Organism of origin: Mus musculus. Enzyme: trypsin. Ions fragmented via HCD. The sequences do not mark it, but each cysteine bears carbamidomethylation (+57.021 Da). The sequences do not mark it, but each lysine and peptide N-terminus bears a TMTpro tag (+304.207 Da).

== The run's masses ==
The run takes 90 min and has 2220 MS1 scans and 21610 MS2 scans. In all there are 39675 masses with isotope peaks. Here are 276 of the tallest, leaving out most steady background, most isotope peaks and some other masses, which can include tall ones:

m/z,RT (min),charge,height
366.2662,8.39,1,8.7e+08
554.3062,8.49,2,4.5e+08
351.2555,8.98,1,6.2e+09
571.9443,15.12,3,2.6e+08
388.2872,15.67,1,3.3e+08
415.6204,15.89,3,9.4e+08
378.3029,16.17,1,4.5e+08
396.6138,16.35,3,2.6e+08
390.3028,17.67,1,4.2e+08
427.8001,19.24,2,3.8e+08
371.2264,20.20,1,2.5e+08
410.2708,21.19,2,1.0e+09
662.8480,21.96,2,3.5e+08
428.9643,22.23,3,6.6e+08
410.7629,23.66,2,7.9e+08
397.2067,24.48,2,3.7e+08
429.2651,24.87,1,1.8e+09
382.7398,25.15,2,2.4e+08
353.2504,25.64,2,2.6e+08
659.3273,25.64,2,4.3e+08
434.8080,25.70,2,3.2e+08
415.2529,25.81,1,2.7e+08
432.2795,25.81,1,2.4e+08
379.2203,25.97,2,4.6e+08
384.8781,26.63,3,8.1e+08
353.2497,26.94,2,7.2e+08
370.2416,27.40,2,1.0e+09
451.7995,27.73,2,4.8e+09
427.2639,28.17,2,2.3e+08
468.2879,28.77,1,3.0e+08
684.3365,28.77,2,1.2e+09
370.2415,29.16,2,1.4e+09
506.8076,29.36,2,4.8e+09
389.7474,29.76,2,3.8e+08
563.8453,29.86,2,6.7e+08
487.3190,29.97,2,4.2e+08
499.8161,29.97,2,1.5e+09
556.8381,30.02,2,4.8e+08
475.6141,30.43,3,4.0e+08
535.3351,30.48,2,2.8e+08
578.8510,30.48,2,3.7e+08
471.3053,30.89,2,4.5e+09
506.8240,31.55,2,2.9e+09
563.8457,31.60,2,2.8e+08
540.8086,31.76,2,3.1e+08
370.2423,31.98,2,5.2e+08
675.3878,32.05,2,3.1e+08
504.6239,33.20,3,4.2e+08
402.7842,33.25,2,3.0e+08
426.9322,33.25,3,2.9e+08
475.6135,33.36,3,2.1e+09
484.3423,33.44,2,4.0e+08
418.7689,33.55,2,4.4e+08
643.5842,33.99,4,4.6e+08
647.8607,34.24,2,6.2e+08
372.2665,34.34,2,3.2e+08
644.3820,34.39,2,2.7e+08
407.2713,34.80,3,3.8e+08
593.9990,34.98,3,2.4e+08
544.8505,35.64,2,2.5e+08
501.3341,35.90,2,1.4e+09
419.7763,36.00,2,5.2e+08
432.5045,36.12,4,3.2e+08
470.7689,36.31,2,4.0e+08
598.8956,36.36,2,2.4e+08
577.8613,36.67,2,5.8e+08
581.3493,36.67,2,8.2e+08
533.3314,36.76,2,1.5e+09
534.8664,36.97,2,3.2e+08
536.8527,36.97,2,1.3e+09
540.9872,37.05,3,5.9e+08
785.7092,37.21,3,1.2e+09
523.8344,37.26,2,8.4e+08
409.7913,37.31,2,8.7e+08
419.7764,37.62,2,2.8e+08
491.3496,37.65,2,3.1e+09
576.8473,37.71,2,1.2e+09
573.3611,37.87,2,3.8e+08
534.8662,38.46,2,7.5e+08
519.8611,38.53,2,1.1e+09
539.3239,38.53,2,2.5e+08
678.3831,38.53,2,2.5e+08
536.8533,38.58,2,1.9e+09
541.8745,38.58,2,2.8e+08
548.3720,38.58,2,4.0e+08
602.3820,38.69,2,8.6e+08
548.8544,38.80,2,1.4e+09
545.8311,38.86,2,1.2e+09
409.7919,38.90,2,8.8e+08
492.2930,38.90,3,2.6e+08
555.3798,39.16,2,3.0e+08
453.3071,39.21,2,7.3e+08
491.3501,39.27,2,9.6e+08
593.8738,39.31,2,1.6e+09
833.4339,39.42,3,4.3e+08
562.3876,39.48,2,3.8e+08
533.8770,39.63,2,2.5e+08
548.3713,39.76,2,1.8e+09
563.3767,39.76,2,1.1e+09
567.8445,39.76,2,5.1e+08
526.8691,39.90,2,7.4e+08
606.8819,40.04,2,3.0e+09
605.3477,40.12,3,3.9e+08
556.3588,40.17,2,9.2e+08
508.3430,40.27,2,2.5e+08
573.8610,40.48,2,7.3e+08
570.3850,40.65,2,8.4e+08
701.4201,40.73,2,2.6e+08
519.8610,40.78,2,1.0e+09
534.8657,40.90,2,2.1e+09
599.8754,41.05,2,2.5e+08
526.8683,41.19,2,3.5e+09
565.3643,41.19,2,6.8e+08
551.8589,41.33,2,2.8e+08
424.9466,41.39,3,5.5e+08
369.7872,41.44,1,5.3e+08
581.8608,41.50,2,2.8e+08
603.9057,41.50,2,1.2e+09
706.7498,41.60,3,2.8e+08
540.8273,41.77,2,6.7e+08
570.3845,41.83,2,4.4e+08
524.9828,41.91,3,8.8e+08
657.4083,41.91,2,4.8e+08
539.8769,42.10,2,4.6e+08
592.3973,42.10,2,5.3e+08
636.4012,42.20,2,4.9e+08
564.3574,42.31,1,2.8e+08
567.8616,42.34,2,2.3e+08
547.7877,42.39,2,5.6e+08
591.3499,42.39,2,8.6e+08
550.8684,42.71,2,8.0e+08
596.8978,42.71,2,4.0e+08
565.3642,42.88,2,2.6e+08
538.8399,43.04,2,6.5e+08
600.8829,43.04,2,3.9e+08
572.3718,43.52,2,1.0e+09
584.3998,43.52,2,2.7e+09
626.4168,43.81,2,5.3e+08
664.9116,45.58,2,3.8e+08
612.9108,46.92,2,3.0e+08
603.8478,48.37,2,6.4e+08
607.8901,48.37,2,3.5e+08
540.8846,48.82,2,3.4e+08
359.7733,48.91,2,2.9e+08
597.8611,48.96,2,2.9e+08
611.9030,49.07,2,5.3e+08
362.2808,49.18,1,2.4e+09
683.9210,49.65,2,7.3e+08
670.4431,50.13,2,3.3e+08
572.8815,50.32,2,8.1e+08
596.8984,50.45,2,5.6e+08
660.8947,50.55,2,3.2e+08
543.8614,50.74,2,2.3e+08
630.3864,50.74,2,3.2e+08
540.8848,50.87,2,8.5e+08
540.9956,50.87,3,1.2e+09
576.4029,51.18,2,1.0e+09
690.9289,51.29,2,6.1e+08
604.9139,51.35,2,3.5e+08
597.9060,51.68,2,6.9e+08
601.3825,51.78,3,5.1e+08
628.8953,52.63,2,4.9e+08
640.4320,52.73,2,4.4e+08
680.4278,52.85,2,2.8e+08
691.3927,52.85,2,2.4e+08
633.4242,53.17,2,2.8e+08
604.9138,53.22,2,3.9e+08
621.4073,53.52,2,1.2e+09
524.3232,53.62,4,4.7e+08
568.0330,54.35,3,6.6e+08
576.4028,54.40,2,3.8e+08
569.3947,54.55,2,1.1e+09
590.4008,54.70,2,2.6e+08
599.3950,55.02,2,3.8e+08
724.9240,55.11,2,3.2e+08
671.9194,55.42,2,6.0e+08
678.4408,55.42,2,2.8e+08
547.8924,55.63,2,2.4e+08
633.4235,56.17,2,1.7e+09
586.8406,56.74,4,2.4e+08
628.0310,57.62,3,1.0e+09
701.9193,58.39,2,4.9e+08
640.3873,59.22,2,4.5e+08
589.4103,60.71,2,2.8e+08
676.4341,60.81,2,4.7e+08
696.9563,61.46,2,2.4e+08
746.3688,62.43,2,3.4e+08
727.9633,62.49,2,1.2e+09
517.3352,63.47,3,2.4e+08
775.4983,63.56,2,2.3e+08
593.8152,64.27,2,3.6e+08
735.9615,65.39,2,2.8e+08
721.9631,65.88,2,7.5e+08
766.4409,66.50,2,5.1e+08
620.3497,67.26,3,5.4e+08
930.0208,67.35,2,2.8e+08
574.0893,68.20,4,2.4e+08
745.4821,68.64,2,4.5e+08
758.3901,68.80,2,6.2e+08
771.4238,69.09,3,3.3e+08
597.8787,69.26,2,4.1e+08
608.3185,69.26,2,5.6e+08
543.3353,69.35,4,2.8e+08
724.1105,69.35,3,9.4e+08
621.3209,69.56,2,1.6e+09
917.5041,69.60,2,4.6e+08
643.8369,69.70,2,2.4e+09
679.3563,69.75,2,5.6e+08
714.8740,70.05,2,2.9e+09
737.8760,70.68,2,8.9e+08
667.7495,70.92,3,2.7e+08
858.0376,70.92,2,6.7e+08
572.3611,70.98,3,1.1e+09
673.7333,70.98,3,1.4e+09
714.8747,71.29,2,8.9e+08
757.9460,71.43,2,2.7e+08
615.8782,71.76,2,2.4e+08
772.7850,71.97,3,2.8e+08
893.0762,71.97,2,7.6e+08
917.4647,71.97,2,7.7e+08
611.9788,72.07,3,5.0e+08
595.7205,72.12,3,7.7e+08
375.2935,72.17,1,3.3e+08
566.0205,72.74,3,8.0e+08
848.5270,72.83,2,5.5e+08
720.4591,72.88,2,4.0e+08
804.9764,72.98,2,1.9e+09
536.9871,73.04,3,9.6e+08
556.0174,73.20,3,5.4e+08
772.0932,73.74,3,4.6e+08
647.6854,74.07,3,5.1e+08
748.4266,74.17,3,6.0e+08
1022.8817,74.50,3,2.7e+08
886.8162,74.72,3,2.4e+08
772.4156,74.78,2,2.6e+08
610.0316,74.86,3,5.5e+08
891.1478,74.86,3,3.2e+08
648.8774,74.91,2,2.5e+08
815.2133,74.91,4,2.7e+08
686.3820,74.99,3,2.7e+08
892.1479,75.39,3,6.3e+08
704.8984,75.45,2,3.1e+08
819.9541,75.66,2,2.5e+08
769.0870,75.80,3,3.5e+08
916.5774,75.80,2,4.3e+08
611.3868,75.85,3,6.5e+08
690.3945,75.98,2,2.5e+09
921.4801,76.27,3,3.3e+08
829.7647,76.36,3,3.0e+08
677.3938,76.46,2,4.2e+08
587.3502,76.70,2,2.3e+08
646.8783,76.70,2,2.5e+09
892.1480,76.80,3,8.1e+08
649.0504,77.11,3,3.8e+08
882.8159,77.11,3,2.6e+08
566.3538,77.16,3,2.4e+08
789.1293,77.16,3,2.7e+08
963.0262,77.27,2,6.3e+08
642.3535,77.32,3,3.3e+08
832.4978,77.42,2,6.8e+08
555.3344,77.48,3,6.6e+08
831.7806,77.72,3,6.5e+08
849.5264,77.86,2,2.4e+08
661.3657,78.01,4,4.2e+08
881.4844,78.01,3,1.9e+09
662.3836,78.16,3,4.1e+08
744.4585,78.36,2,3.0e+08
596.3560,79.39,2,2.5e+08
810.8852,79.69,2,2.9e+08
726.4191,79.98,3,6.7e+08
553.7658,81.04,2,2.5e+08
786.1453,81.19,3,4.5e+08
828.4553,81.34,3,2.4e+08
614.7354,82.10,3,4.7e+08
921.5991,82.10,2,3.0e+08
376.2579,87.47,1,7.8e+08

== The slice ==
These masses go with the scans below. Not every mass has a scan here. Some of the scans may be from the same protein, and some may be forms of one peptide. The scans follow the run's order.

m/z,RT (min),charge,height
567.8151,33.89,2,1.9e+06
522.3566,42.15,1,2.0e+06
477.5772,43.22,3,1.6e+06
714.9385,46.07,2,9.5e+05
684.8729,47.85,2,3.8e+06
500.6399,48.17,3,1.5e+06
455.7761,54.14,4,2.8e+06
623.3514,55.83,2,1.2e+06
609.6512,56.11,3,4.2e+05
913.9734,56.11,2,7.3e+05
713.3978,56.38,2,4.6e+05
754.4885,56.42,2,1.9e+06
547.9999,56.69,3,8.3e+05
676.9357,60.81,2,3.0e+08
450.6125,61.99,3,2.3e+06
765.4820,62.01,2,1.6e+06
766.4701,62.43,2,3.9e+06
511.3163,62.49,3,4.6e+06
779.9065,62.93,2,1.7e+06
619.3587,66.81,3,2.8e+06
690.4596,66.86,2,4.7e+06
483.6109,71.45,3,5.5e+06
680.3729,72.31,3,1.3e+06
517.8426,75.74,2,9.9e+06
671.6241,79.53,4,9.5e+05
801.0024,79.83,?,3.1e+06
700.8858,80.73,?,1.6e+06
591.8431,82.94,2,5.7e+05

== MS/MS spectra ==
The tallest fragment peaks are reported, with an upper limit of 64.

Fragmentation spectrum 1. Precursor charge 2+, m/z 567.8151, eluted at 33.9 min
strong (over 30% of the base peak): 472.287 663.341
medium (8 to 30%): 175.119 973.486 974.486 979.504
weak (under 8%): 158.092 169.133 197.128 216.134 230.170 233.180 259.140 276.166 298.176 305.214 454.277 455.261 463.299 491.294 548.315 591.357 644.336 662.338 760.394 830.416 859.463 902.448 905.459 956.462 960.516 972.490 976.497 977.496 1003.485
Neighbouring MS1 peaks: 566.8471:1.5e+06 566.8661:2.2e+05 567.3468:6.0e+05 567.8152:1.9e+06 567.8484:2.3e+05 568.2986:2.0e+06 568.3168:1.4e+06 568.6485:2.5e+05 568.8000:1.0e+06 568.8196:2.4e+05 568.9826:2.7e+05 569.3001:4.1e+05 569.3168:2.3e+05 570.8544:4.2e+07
Best hit: WGDPVTR, 0.99
Fragment annotation: 158.092 is y1-NH3; 169.133 is int PV-CO; 175.119 is y1; 197.128 is int PV; 259.140 is y2-NH3; 276.166 is y2; 298.176 is int PVT; 305.214 is whole tag; 454.277 is y4-H2O; 455.261 is y4-NH3; 463.299 is a1; 472.287 is y4; 491.294 is b1; 548.315 is b2; 644.336 is y6; 663.341 is b3; 760.394 is b4; 859.463 is b5; 960.516 is b6

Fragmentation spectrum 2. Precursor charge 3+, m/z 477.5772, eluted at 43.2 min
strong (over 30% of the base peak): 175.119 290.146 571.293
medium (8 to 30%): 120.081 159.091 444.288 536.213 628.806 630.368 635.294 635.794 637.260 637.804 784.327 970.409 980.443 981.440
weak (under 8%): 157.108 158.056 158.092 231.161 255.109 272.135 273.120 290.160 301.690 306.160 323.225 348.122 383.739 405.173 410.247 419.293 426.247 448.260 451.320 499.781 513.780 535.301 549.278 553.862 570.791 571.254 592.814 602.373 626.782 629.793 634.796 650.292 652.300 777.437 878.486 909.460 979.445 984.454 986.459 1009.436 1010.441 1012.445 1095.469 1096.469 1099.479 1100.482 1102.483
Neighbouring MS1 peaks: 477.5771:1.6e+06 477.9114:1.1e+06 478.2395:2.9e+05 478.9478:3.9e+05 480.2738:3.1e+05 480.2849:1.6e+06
Best hit: RWFTMDDR, 0.99
Fragment annotation: 120.081 is imm(F); 157.108 is y1-H2O; 158.092 is y1-NH3; 159.091 is imm(W); 175.119 is y1; 231.161 is b1++; 272.135 is y2-H2O; 273.120 is y2-NH3; 290.146 is y2; 348.122 is int TMD; 405.173 is y3; 448.260 is b4++; 513.780 is b5++; 536.213 is y4; 571.293 is b6++; 628.806 is b7++; 630.368 is b2-NH3; 637.260 is y5; 777.437 is b3-NH3; 784.327 is y6; 878.486 is b4-NH3; 970.409 is y7

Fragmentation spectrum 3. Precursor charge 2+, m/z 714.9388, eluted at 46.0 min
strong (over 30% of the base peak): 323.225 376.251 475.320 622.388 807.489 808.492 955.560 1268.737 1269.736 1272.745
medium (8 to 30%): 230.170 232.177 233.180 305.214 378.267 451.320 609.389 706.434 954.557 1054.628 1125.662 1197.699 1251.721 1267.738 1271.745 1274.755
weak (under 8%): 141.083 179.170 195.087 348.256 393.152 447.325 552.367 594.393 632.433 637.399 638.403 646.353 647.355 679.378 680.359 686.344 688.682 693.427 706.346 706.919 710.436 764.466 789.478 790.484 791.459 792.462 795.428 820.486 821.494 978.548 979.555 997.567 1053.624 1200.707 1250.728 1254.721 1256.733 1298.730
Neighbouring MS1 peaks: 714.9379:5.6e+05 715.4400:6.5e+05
Best hit: AVFPTGTK, 0.99
Fragment annotation: 305.214 is whole tag; 348.256 is a1; 376.251 is b1; 447.325 is a2; 451.320 is y1; 475.320 is b2; 552.367 is y2; 594.393 is a3; 609.389 is y3; 622.388 is b3; 710.436 is y4; 789.478 is y5-H2O; 807.489 is y5; 820.486 is b5; 954.557 is y6; 1053.624 is y7

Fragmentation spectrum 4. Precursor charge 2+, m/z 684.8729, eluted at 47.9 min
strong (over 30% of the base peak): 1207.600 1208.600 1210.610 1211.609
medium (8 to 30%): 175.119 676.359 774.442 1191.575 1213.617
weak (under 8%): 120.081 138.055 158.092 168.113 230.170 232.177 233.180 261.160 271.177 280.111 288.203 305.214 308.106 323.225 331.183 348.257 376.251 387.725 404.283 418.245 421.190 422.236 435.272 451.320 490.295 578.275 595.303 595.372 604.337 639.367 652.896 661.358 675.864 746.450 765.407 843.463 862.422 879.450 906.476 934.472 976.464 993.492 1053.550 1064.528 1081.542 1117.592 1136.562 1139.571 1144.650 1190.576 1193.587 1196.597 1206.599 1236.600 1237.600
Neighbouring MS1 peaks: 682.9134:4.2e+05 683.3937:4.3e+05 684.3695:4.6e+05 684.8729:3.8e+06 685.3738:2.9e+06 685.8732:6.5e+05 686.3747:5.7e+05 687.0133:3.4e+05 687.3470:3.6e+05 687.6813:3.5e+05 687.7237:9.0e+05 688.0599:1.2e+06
Best hit: ANNGICFLR, 0.99
Fragment annotation: 120.081 is imm(F); 158.092 is y1-NH3; 175.119 is y1; 271.177 is y2-NH3; 288.203 is y2; 305.214 is whole tag; 348.257 is a1; 376.251 is b1; 418.245 is y3-NH3; 421.190 is int ICF; 435.272 is y3; 490.295 is b2; 578.275 is y4-NH3; 595.303 is y4; 604.337 is b3; 661.358 is b4; 675.864 is prec-H2O++; 676.359 is prec-NH3++; 746.450 is a5; 765.407 is y6; 774.442 is b5; 862.422 is y7-NH3; 879.450 is y7; 906.476 is a6; 934.472 is b6; 976.464 is y8-NH3; 993.492 is y8; 1053.550 is a7; 1081.542 is b7

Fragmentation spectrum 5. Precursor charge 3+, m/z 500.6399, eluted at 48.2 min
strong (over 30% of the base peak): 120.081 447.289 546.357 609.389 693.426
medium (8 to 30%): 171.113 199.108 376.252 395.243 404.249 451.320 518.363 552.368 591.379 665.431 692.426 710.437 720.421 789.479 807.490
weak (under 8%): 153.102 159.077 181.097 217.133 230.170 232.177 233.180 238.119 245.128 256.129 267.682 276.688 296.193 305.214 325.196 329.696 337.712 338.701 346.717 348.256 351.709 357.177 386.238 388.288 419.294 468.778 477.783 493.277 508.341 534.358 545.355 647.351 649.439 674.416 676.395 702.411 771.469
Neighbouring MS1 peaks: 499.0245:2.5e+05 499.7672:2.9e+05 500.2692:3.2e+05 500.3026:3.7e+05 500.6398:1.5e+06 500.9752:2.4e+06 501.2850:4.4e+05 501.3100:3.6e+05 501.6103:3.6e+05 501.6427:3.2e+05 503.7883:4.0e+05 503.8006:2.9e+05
Against scan 3, the neutral mass is about 71.03 Da heavier. Recurring here: that scan's b1, y1, y2, y3, y4 and y5. Moved by the same mass: scan 3's b2 to 546.357 (b3 here), b3 to 693.426 (b4 here).
Best hit: AAVFPTGTK, 0.99
Fragment annotation: 120.081 is imm(F); 159.077 is int TG; 171.113 is int AV; 181.097 is int PT-H2O; 199.108 is int PT; 217.133 is int FP-CO; 238.119 is int PTG-H2O; 245.128 is int FP; 256.129 is int PTG; 267.682 is y2-H2O++; 276.688 is y2++; 296.193 is y3-H2O++; 305.214 is whole tag; 346.717 is y4-H2O++; 348.256 is a1; 357.177 is int PTGT; 376.252 is b1; 395.243 is y5-H2O++; 404.249 is y5++; 419.294 is a2; 447.289 is b2; 451.320 is y1; 468.778 is y6-H2O++; 477.783 is y6++; 518.363 is a3; 534.358 is y2-H2O; 546.357 is b3; 552.368 is y2; 591.379 is y3-H2O; 609.389 is y3; 665.431 is a4; 692.426 is y4-H2O; 693.426 is b4; 710.437 is y4; 789.479 is y5-H2O; 807.490 is y5

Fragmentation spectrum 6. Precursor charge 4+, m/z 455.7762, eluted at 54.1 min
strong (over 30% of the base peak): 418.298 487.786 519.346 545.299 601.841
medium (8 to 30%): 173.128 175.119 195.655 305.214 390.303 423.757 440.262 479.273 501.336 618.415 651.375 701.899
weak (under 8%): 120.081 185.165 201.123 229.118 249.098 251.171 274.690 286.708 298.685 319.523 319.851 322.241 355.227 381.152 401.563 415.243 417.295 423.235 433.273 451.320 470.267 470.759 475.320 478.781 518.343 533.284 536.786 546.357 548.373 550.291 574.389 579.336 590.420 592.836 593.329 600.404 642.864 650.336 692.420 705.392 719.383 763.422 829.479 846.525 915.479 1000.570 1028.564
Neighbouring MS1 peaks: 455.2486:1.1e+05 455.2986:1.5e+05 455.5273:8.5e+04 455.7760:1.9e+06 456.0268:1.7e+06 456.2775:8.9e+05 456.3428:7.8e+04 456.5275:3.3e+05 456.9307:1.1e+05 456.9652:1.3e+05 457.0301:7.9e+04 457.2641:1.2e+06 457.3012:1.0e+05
Best hit: ITVLDQHLRPPAR, 0.99
Fragment annotation: 173.128 is int TV-CO; 175.119 is y1; 201.123 is int TV; 229.118 is int LD; 298.685 is y5++; 305.214 is whole tag; 355.227 is y6++; 381.152 is int DQH; 390.303 is a1; 401.563 is y10+++; 415.243 is y7-NH3++; 418.298 is b1; 423.235 is y4-NH3; 423.757 is y7++; 440.262 is y4; 479.273 is y8-NH3++; 487.786 is y8++; 501.336 is b2-H2O; 519.346 is b2; 536.786 is y9-NH3++; 545.299 is y9++; 579.336 is y5-NH3; 590.420 is a3; 592.836 is y10-H2O++; 593.329 is y10-NH3++; 600.404 is b3-H2O; 601.841 is y10++; 618.415 is b3; 642.864 is y11-NH3++; 651.375 is y11++; 692.420 is y6-NH3; 701.899 is y12++; 829.479 is y7-NH3; 846.525 is b5

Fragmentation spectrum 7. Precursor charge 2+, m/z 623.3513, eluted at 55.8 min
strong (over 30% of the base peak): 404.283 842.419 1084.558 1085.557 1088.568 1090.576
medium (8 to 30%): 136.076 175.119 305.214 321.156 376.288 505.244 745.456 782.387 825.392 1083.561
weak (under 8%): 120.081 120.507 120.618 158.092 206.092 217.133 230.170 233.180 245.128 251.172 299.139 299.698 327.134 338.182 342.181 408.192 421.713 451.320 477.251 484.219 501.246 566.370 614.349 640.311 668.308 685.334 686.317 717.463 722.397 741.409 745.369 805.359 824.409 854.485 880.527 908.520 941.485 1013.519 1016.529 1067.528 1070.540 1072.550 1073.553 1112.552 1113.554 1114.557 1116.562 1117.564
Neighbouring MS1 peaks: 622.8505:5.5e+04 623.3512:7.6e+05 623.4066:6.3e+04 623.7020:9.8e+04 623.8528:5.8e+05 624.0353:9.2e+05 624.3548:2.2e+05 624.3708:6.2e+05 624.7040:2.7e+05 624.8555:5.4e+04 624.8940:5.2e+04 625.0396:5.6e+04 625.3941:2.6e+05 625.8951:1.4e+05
Best hit: VPPFYYR, 0.98
Fragment annotation: 120.081 is imm(F); 136.076 is imm(Y); 158.092 is y1-NH3; 175.119 is y1; 217.133 is int PF-CO; 245.128 is int PF; 299.139 is int YY-CO; 305.214 is whole tag; 321.156 is y2-NH3; 327.134 is int YY; 338.182 is y2; 342.181 is int PPF; 376.288 is a1; 404.283 is b1; 408.192 is int PFY; 421.713 is y6++; 484.219 is y3-NH3; 501.246 is y3; 505.244 is int PPFY; 614.349 is prec-H2O++; 668.308 is int PPFYY; 717.463 is a4; 745.369 is y5; 745.456 is b4; 825.392 is y6-NH3; 842.419 is y6; 880.527 is a5; 908.520 is b5

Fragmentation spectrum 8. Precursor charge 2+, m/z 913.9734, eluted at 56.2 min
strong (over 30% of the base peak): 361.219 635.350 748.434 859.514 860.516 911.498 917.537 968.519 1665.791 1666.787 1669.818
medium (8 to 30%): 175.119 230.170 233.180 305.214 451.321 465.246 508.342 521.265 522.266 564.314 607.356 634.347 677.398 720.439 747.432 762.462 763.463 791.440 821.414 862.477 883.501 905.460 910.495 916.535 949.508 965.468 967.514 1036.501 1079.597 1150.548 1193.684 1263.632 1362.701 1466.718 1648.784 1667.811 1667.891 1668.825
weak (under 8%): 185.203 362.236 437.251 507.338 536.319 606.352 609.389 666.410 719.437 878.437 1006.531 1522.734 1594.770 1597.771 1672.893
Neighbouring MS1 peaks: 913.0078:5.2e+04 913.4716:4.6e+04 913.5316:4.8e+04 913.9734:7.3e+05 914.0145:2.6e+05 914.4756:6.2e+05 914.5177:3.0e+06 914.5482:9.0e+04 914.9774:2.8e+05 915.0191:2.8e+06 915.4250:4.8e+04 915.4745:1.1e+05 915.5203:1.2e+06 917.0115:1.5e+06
Best hit: CVINASGPFTDSVR, 0.99
Fragment annotation: 175.119 is y1; 305.214 is whole tag; 361.219 is y3; 437.251 is a1; 465.246 is b1; 536.319 is a2; 564.314 is b2; 677.398 is b3; 791.440 is b4; 821.414 is y7; 862.477 is b5; 878.437 is y8; 905.460 is prec-NH3++; 949.508 is b6; 965.468 is y9; 1006.531 is b7; 1036.501 is y10; 1150.548 is y11; 1263.632 is y12; 1362.701 is y13; 1466.718 is b11

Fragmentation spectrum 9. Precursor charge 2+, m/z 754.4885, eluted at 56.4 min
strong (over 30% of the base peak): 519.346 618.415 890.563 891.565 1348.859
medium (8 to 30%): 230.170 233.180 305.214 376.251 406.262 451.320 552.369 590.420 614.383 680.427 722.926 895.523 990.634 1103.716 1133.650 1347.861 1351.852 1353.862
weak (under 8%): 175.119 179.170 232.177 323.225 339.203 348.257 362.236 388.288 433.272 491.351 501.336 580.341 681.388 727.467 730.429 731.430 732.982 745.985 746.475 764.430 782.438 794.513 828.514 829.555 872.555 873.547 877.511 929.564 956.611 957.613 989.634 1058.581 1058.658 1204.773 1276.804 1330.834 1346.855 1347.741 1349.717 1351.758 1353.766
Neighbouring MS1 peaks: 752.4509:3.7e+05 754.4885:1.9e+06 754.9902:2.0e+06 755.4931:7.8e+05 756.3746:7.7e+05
Best hit: TLVPIQTK, 0.99
Fragment annotation: 305.214 is whole tag; 339.203 is int PIQ; 406.262 is b1; 451.320 is y1; 491.351 is a2; 501.336 is b2-H2O; 519.346 is b2; 552.369 is y2; 590.420 is a3; 618.415 is b3; 680.427 is y3; 872.555 is y5-H2O; 890.563 is y5; 956.611 is b6; 989.634 is y6

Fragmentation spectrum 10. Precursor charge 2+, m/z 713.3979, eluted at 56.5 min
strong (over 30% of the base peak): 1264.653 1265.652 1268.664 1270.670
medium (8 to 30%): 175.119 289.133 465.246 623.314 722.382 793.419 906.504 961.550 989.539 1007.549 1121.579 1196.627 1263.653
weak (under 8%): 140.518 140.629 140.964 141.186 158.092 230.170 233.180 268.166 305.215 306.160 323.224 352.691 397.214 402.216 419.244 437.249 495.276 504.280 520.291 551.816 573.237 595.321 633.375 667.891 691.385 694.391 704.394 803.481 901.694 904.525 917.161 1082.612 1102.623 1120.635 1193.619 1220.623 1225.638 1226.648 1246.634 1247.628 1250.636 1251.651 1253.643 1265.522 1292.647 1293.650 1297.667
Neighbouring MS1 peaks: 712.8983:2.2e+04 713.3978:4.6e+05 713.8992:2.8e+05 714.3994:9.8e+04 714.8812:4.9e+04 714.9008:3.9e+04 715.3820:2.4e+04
Best hit: CGTVALTIMR, 0.99
Fragment annotation: 158.092 is y1-NH3; 175.119 is y1; 289.133 is y2-NH3; 305.215 is whole tag; 306.160 is y2; 402.216 is y3-NH3; 419.244 is y3; 437.249 is a1; 465.246 is b1; 520.291 is y4; 595.321 is a3; 623.314 is b3; 633.375 is y5; 694.391 is a4; 704.394 is prec-H2O++; 722.382 is b4; 793.419 is b5; 803.481 is y7; 904.525 is y8; 906.504 is b6; 961.550 is y9; 989.539 is b7-H2O; 1007.549 is b7; 1102.623 is b8-H2O; 1120.635 is b8

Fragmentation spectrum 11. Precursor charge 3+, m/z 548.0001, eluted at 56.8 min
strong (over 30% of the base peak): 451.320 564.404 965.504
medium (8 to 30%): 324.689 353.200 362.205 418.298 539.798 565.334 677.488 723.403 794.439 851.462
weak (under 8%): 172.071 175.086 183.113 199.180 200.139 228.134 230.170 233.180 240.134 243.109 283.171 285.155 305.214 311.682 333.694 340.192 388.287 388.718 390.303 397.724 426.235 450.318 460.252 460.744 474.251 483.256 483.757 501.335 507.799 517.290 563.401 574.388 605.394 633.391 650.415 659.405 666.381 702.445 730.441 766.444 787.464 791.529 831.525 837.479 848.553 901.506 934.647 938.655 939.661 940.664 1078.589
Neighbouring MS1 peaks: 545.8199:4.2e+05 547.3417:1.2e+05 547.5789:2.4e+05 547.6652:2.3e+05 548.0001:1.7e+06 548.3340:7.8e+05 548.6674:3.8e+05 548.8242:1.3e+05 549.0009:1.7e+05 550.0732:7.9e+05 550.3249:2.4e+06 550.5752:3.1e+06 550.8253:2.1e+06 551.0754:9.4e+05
Best hit: LM(ox)TGAGNILK, 0.99
Fragment annotation: 172.071 is int GN; 200.139 is int NI-CO; 228.134 is int NI; 243.109 is int AGN; 285.155 is int GNI; 305.214 is whole tag; 390.303 is a1; 418.298 is b1; 451.320 is y1; 501.335 is b2-CH4SO; 564.404 is y2; 565.334 is b2; 659.405 is b4-CH4SO; 666.381 is b3; 677.488 is y3; 723.403 is b4; 730.441 is b5-CH4SO; 766.444 is a5; 787.464 is b6-CH4SO; 791.529 is y4; 794.439 is b5; 831.525 is y5-NH3; 848.553 is y5; 851.462 is b6; 901.506 is b7-CH4SO; 965.504 is b7; 1078.589 is b8

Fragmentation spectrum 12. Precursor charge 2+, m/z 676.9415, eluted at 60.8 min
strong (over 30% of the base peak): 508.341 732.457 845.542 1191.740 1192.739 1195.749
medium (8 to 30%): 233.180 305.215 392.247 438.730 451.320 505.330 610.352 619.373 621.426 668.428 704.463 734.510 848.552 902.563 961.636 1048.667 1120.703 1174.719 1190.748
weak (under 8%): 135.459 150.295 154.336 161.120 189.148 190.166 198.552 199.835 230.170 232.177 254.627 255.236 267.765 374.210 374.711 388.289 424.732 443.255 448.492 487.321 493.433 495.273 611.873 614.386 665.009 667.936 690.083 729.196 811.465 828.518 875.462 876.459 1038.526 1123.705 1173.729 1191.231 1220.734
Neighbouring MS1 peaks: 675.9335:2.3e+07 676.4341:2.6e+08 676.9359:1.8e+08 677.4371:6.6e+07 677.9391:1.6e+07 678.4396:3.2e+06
Best hit: SLNLIGK, 0.99
Fragment annotation: 305.215 is whole tag; 392.247 is b1; 451.320 is y1; 487.321 is b2-H2O; 505.330 is b2; 508.341 is y2; 619.373 is b3; 621.426 is y3; 667.936 is prec-H2O++; 668.428 is prec-NH3++; 704.463 is a4; 732.457 is b4; 734.510 is y4; 828.518 is b5-NH3; 845.542 is b5; 848.552 is y5; 902.563 is b6; 961.636 is y6

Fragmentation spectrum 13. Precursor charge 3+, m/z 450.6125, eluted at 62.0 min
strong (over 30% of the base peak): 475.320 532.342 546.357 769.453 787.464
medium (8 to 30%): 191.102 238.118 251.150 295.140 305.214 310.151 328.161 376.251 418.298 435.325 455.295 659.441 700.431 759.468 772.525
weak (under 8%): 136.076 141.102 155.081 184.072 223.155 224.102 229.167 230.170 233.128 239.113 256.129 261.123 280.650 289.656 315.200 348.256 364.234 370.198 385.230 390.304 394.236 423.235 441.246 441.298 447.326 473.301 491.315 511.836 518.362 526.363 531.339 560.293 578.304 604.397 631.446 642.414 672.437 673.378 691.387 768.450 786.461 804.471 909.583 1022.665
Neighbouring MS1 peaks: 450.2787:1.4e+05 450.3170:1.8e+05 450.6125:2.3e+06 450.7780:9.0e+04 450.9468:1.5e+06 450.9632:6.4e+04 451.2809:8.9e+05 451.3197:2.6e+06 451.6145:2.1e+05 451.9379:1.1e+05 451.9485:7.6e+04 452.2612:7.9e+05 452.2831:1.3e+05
Best hit: LQILHIHTA, 0.99
Fragment annotation: 191.102 is y2; 280.650 is y5-H2O++; 289.656 is y5++; 305.214 is whole tag; 310.151 is y3-H2O; 328.161 is y3; 364.234 is int ILH; 390.304 is a1; 418.298 is b1; 423.235 is y4-H2O; 441.246 is y4; 455.295 is b5++; 511.836 is b6++; 518.362 is a2; 546.357 is b2; 560.293 is y5-H2O; 578.304 is y5; 631.446 is a3; 642.414 is b3-NH3; 659.441 is b3; 673.378 is y6-H2O; 691.387 is y6; 772.525 is b4; 786.461 is y7-H2O; 804.471 is y7; 909.583 is b5; 1022.665 is b6

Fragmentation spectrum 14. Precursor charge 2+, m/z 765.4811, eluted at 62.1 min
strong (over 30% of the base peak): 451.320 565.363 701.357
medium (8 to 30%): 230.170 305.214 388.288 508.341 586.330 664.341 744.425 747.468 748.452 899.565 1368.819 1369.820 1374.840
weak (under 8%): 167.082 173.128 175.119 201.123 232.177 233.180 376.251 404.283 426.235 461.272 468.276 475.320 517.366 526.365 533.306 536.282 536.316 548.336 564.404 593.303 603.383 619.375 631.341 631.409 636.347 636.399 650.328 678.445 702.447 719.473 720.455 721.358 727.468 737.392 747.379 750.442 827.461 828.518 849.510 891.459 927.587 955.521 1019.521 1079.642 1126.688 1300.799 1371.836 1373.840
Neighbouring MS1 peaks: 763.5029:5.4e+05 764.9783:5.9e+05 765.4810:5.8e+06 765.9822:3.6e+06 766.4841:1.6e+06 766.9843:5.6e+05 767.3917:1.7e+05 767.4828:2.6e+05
Best hit: GLQVTYLK, 0.80
Fragment annotation: 305.214 is whole tag; 451.320 is y1; 475.320 is b2; 564.404 is y2; 603.383 is b3; 702.447 is b4; 727.468 is y3; 828.518 is y4; 927.587 is y5; 1079.642 is b7

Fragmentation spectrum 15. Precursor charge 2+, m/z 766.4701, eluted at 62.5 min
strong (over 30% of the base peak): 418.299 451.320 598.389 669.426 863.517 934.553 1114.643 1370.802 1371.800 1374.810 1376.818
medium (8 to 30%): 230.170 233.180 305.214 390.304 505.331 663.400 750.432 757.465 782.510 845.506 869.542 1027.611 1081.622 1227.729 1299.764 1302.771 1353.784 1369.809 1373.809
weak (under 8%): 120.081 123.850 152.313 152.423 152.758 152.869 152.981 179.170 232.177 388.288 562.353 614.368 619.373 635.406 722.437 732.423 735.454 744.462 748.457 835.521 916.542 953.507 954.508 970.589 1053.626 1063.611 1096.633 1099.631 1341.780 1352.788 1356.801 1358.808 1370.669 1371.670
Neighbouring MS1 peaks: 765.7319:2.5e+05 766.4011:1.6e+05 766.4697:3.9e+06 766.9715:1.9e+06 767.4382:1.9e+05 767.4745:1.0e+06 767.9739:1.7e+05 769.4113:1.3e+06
Best hit: ISGTSIAFK, 0.99
Fragment annotation: 120.081 is imm(F); 305.214 is whole tag; 390.304 is a1; 418.299 is b1; 451.320 is y1; 505.331 is b2; 562.353 is b3; 598.389 is y2; 635.406 is a4; 663.400 is b4; 669.426 is y3; 722.437 is a5; 732.423 is b5-H2O; 750.432 is b5; 757.465 is prec-H2O++; 782.510 is y4; 835.521 is a6; 845.506 is b6-H2O; 863.517 is b6; 869.542 is y5; 916.542 is b7-H2O; 934.553 is b7; 970.589 is y6; 1027.611 is y7; 1053.626 is a8; 1063.611 is b8-H2O; 1081.622 is b8; 1096.633 is y8-H2O; 1114.643 is y8

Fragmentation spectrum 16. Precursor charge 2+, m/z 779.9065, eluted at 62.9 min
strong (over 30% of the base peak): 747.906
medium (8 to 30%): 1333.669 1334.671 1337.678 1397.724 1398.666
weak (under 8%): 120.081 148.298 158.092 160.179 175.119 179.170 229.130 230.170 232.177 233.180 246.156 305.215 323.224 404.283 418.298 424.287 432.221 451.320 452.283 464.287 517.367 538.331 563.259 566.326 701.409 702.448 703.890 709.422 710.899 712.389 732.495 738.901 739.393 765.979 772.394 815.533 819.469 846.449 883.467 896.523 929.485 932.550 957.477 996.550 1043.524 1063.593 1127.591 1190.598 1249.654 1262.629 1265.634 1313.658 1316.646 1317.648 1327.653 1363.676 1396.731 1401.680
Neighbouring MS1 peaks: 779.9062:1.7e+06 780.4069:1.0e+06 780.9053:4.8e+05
Best hit: FNM(ox)GLLMGEAR, 0.90
Fragment annotation: 120.081 is imm(F); 158.092 is y1-NH3; 175.119 is y1; 229.130 is y2-NH3; 246.156 is y2; 305.215 is whole tag; 424.287 is a1; 432.221 is y4; 452.283 is b1; 538.331 is a2; 563.259 is y5; 566.326 is b2; 747.906 is prec-CH4SO++; 772.394 is y7-NH3; 819.469 is b5-CH4SO; 846.449 is y8; 883.467 is b5; 929.485 is y9-CH4SO; 932.550 is b6-CH4SO; 996.550 is b6; 1043.524 is y10-CH4SO; 1063.593 is b7-CH4SO; 1127.591 is b7; 1249.654 is b9-CH4SO; 1313.658 is b9

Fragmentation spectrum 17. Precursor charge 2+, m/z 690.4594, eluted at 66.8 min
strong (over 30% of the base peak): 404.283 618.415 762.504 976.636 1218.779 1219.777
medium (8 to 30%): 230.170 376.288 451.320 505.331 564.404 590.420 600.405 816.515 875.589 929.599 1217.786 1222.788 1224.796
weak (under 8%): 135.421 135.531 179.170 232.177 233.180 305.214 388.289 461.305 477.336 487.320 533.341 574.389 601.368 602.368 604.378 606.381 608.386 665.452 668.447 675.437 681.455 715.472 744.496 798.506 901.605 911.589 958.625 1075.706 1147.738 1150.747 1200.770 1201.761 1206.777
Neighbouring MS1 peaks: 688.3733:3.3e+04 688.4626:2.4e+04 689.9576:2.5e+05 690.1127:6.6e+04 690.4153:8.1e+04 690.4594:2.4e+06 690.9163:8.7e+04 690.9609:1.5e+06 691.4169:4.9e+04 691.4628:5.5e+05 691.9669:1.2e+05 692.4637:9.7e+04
Best hit: VTLPTIK, 0.99
Fragment annotation: 305.214 is whole tag; 376.288 is a1; 404.283 is b1; 451.320 is y1; 477.336 is a2; 487.320 is b2-H2O; 505.331 is b2; 564.404 is y2; 590.420 is a3; 600.405 is b3-H2O; 618.415 is b3; 665.452 is y3; 681.455 is prec-H2O++; 715.472 is b4; 744.496 is y4-H2O; 762.504 is y4; 798.506 is b5-H2O; 816.515 is b5; 875.589 is y5; 901.605 is a6; 911.589 is b6-H2O; 929.599 is b6; 958.625 is y6-H2O; 976.636 is y6

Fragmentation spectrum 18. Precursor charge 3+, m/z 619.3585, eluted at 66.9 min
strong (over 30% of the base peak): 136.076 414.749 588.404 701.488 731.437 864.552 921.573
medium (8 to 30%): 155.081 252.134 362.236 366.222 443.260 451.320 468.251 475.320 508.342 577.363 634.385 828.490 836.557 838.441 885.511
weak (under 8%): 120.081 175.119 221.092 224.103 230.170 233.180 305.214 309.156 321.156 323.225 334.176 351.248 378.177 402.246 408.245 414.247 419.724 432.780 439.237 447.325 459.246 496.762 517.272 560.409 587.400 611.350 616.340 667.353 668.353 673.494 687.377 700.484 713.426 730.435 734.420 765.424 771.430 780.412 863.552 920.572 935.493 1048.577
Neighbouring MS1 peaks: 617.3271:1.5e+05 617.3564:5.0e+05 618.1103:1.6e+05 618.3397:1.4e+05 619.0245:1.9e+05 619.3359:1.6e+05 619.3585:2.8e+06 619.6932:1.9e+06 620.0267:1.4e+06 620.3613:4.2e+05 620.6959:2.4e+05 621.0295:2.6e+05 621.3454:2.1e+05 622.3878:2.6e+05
Best hit: GILLYGPP(ox)GCGK, 0.75
Fragment annotation: 136.076 is imm(Y); 155.081 is int GP; 221.092 is int YG; 305.214 is whole tag; 334.176 is int LYG; 362.236 is b1; 419.724 is y5++; 447.325 is a2; 451.320 is y1; 468.251 is y6++; 475.320 is b2; 496.762 is y7++; 508.342 is y2; 560.409 is a3; 588.404 is b3; 673.494 is a4; 701.488 is b4; 836.557 is a5; 838.441 is y5; 864.552 is b5; 921.573 is b6; 935.493 is y6

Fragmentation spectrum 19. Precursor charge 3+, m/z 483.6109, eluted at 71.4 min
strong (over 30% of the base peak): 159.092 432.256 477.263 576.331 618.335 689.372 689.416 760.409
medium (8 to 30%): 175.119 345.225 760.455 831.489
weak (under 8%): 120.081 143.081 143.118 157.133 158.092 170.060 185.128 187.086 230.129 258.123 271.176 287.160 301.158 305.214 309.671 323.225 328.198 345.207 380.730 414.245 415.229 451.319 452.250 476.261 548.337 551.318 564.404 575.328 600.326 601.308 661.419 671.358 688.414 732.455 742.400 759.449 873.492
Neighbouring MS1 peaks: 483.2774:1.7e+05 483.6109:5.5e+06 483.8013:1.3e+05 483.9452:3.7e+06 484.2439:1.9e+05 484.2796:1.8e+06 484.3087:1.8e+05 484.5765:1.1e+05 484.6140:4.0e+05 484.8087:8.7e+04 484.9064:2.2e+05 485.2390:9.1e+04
Best hit: GDVLAAWSGIR, 0.99
Fragment annotation: 143.081 is int AA; 157.133 is int LA-CO; 158.092 is y1-NH3; 159.092 is imm(W); 175.119 is y1; 185.128 is int LA; 230.129 is int AW-CO; 258.123 is int AW; 271.176 is y2-NH3; 301.158 is y5-NH3++; 305.214 is whole tag; 309.671 is y5++; 328.198 is y3-NH3; 345.225 is y3; 414.245 is y4-H2O; 415.229 is y4-NH3; 432.256 is y4; 477.263 is b2; 548.337 is a3; 576.331 is b3; 600.326 is y5-H2O; 601.308 is y5-NH3; 618.335 is y5; 661.419 is a4; 671.358 is y6-H2O; 689.372 is y6; 689.416 is b4; 732.455 is a5; 742.400 is y7-H2O; 760.409 is y7; 760.455 is b5; 831.489 is b6; 873.492 is y8

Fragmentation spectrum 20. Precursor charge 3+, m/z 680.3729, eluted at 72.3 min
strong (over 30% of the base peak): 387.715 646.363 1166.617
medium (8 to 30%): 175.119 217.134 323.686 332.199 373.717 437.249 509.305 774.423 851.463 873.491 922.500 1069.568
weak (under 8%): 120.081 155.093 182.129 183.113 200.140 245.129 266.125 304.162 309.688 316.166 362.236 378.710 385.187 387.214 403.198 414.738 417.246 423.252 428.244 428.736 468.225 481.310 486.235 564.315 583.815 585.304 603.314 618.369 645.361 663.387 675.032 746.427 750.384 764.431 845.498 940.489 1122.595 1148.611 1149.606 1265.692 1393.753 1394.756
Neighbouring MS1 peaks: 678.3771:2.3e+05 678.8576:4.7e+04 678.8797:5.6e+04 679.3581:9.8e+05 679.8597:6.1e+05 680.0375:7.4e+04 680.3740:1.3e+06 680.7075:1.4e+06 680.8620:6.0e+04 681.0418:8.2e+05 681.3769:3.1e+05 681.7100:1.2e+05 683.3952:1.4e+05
Best hit: GFHQVPFASTVFIER, 0.99
Fragment annotation: 120.081 is imm(F); 175.119 is y1; 217.134 is int PF-CO; 245.129 is int PF; 266.125 is int HQ; 304.162 is y2; 316.166 is int PFA; 323.686 is b3++; 332.199 is y5++; 362.236 is b1; 373.717 is y6-H2O++; 378.710 is b4-H2O++; 387.715 is b4++; 403.198 is int PFAS; 417.246 is y3; 428.244 is b5-H2O++; 428.736 is b5-NH3++; 437.249 is b5++; 481.310 is a2; 509.305 is b2; 564.315 is y4; 583.815 is y10++; 603.314 is int PFASTV; 618.369 is a3; 646.363 is b3; 663.387 is y5; 746.427 is y6-H2O; 764.431 is y6; 774.423 is b4; 845.498 is a5; 851.463 is y7; 873.491 is b5; 922.500 is y8; 1069.568 is y9; 1148.611 is y10-H2O; 1149.606 is y10-NH3; 1166.617 is y10; 1265.692 is y11; 1393.753 is y12; 1394.756 is y12 isotope

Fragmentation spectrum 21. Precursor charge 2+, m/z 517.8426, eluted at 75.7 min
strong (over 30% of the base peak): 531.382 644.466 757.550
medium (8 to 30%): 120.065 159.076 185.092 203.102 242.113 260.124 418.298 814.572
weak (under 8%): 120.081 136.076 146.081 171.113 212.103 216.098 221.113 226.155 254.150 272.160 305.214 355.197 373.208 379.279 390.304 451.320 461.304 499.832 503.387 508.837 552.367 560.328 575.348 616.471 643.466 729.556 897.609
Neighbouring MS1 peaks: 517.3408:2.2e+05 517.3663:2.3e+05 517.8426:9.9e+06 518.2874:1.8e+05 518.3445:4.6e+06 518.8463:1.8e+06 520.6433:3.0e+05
Best hit: LLIIGTT, 0.99
Fragment annotation: 120.065 is y1; 159.076 is int GT; 171.113 is int IG; 203.102 is y2-H2O; 221.113 is y2; 254.150 is int IGT-H2O; 260.124 is y3-H2O; 272.160 is int IGT; 305.214 is whole tag; 373.208 is y4-H2O; 390.304 is a1; 418.298 is b1; 503.387 is a2; 508.837 is prec-H2O++; 531.382 is b2; 616.471 is a3; 644.466 is b3; 729.556 is a4; 757.550 is b4; 814.572 is b5; 897.609 is b6-H2O

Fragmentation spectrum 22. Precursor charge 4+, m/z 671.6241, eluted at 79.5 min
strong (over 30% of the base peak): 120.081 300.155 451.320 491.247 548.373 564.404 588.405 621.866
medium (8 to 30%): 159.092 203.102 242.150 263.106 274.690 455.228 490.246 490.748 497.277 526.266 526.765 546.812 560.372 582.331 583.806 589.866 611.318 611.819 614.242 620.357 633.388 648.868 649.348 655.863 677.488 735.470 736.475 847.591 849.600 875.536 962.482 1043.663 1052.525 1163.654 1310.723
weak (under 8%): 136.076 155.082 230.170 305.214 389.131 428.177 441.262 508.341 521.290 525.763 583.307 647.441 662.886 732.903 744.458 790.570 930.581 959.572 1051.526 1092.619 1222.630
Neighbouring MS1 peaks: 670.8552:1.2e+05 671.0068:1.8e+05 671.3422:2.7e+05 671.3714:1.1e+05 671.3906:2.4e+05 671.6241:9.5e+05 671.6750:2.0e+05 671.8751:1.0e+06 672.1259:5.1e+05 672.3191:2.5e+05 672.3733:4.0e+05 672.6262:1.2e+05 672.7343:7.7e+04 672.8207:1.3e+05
Best hit: FHYLQVAFPGASDADLVPK, 0.99
Fragment annotation: 120.081 is imm(F); 136.076 is imm(Y); 274.690 is y2++; 300.155 is int ADL; 305.214 is whole tag; 389.131 is int SDAD; 428.177 is int PGASD; 451.320 is y1; 497.277 is b5++; 546.812 is b6++; 548.373 is y2; 582.331 is b7++; 647.441 is y3; 655.863 is b8++; 732.903 is b10++; 962.482 is b15++; 1092.619 is b6; 1163.654 is b7; 1310.723 is b8

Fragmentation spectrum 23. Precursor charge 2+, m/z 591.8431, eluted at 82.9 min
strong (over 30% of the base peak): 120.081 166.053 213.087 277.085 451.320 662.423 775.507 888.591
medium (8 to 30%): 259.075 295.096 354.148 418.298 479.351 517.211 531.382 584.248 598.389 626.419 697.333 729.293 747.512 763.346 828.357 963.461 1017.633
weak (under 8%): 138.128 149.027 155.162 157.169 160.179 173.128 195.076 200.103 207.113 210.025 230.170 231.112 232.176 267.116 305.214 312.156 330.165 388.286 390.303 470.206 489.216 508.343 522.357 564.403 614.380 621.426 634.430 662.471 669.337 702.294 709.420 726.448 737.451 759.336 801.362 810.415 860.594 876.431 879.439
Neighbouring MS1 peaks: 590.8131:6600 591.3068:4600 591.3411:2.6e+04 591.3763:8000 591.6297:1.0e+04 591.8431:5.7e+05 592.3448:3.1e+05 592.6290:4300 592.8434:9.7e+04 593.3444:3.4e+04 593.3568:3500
Best hit: LLMLIEM(ox), 0.99
Fragment annotation: 166.053 is y1; 277.085 is y2-H2O; 295.096 is y2; 305.214 is whole tag; 390.303 is a1; 418.298 is b1; 531.382 is b2; 634.430 is a3; 662.423 is b3; 747.512 is a4; 775.507 is b4; 860.594 is a5; 888.591 is b5; 1017.633 is b6

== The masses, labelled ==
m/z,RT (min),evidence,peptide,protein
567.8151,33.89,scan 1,WGDPVTR,Nsf
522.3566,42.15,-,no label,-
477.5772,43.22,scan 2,RWFTMDDR,Adap1
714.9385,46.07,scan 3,AVFPTGTK,Xpnpep1
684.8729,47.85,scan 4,ANNGICFLR,Qars1
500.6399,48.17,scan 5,AAVFPTGTK,Xpnpep1
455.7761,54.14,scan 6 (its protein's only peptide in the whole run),ITVLDQHLRPPAR,Atat1 (rests on one peptide)
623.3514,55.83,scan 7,VPPFYYR,Adap1
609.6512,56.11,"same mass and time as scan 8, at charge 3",CVINASGPFTDSVR,Gpd2
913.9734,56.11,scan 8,CVINASGPFTDSVR,Gpd2
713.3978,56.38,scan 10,CGTVALTIMR,Slc8a1
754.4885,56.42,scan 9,TLVPIQTK,Xpnpep1
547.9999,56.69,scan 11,LM(ox)TGAGNILK,Slc8a1
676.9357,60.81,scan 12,SLNLIGK,Nsf (or a close relative)
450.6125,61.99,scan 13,LQILHIHTA,Nsf
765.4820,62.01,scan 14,GLQVTYLK (uncertain),"Adap1, if the peptide is right"
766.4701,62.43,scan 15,ISGTSIAFK,Mark1 (or a close relative)
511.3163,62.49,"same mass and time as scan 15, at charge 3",ISGTSIAFK,Mark1 (or a close relative)
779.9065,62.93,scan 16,FNM(ox)GLLMGEAR,Qars1
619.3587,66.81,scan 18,GILLYGPP(ox)GCGK (uncertain),"Nsf, if the peptide is right"
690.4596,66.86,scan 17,VTLPTIK,Mark1
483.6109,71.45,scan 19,GDVLAAWSGIR,Gpd2
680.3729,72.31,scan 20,GFHQVPFASTVFIER,Qars1
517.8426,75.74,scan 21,LLIIGTT,Nsf (or a close relative)
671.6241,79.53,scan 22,FHYLQVAFPGASDADLVPK,Adap1
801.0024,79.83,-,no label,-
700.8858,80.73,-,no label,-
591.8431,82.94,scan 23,LLMLIEM(ox),Nsf

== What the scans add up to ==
- Scans 1, 12, 13, 21 and 23: 5 peptides of Vesicle-fusing ATPase (Nsf, P46460). These scans cover residues 192-198, 404-412, 510-516, 640-646 and 710-716 of its 744 residues. 2 of the peptides could also come from a close relative. Scan 18 may belong here too.
- Scans 2, 7 and 22: 3 peptides of ArfGAP with dual PH domains 1 (Adap1, E9PY16). These scans cover residues 89-95, 230-248 and 273-280 of its 374 residues. Scan 14 may belong here too.
- Scans 3, 5 and 9: 3 peptides of Xaa-Pro aminopeptidase 1 (Xpnpep1, Q6P1B1). These scans cover residues 456-464 and 563-570 of its 623 residues.
- Scans 4, 16 and 20: 3 peptides of Glutamine--tRNA ligase (Qars1, Q8BML9). These scans cover residues 144-154, 293-301 and 602-616 of its 775 residues.
- Scans 8 and 19: 2 peptides of Glycerol-3-phosphate dehydrogenase, mitochondrial (Gpd2, Q64521). These scans cover residues 285-298 and 392-402 of its 727 residues.
- Scans 10 and 11: 2 peptides of Sodium/calcium exchanger 1 (Slc8a1, P70414). These scans cover residues 368-377 and 419-428 of its 970 residues.
- Scans 15 and 17: 2 peptides of Serine/threonine-protein kinase MARK1 (Mark1, Q8VHJ5). These scans cover residues 564-570 and 775-783 of its 795 residues. 1 of the peptides could also come from a close relative.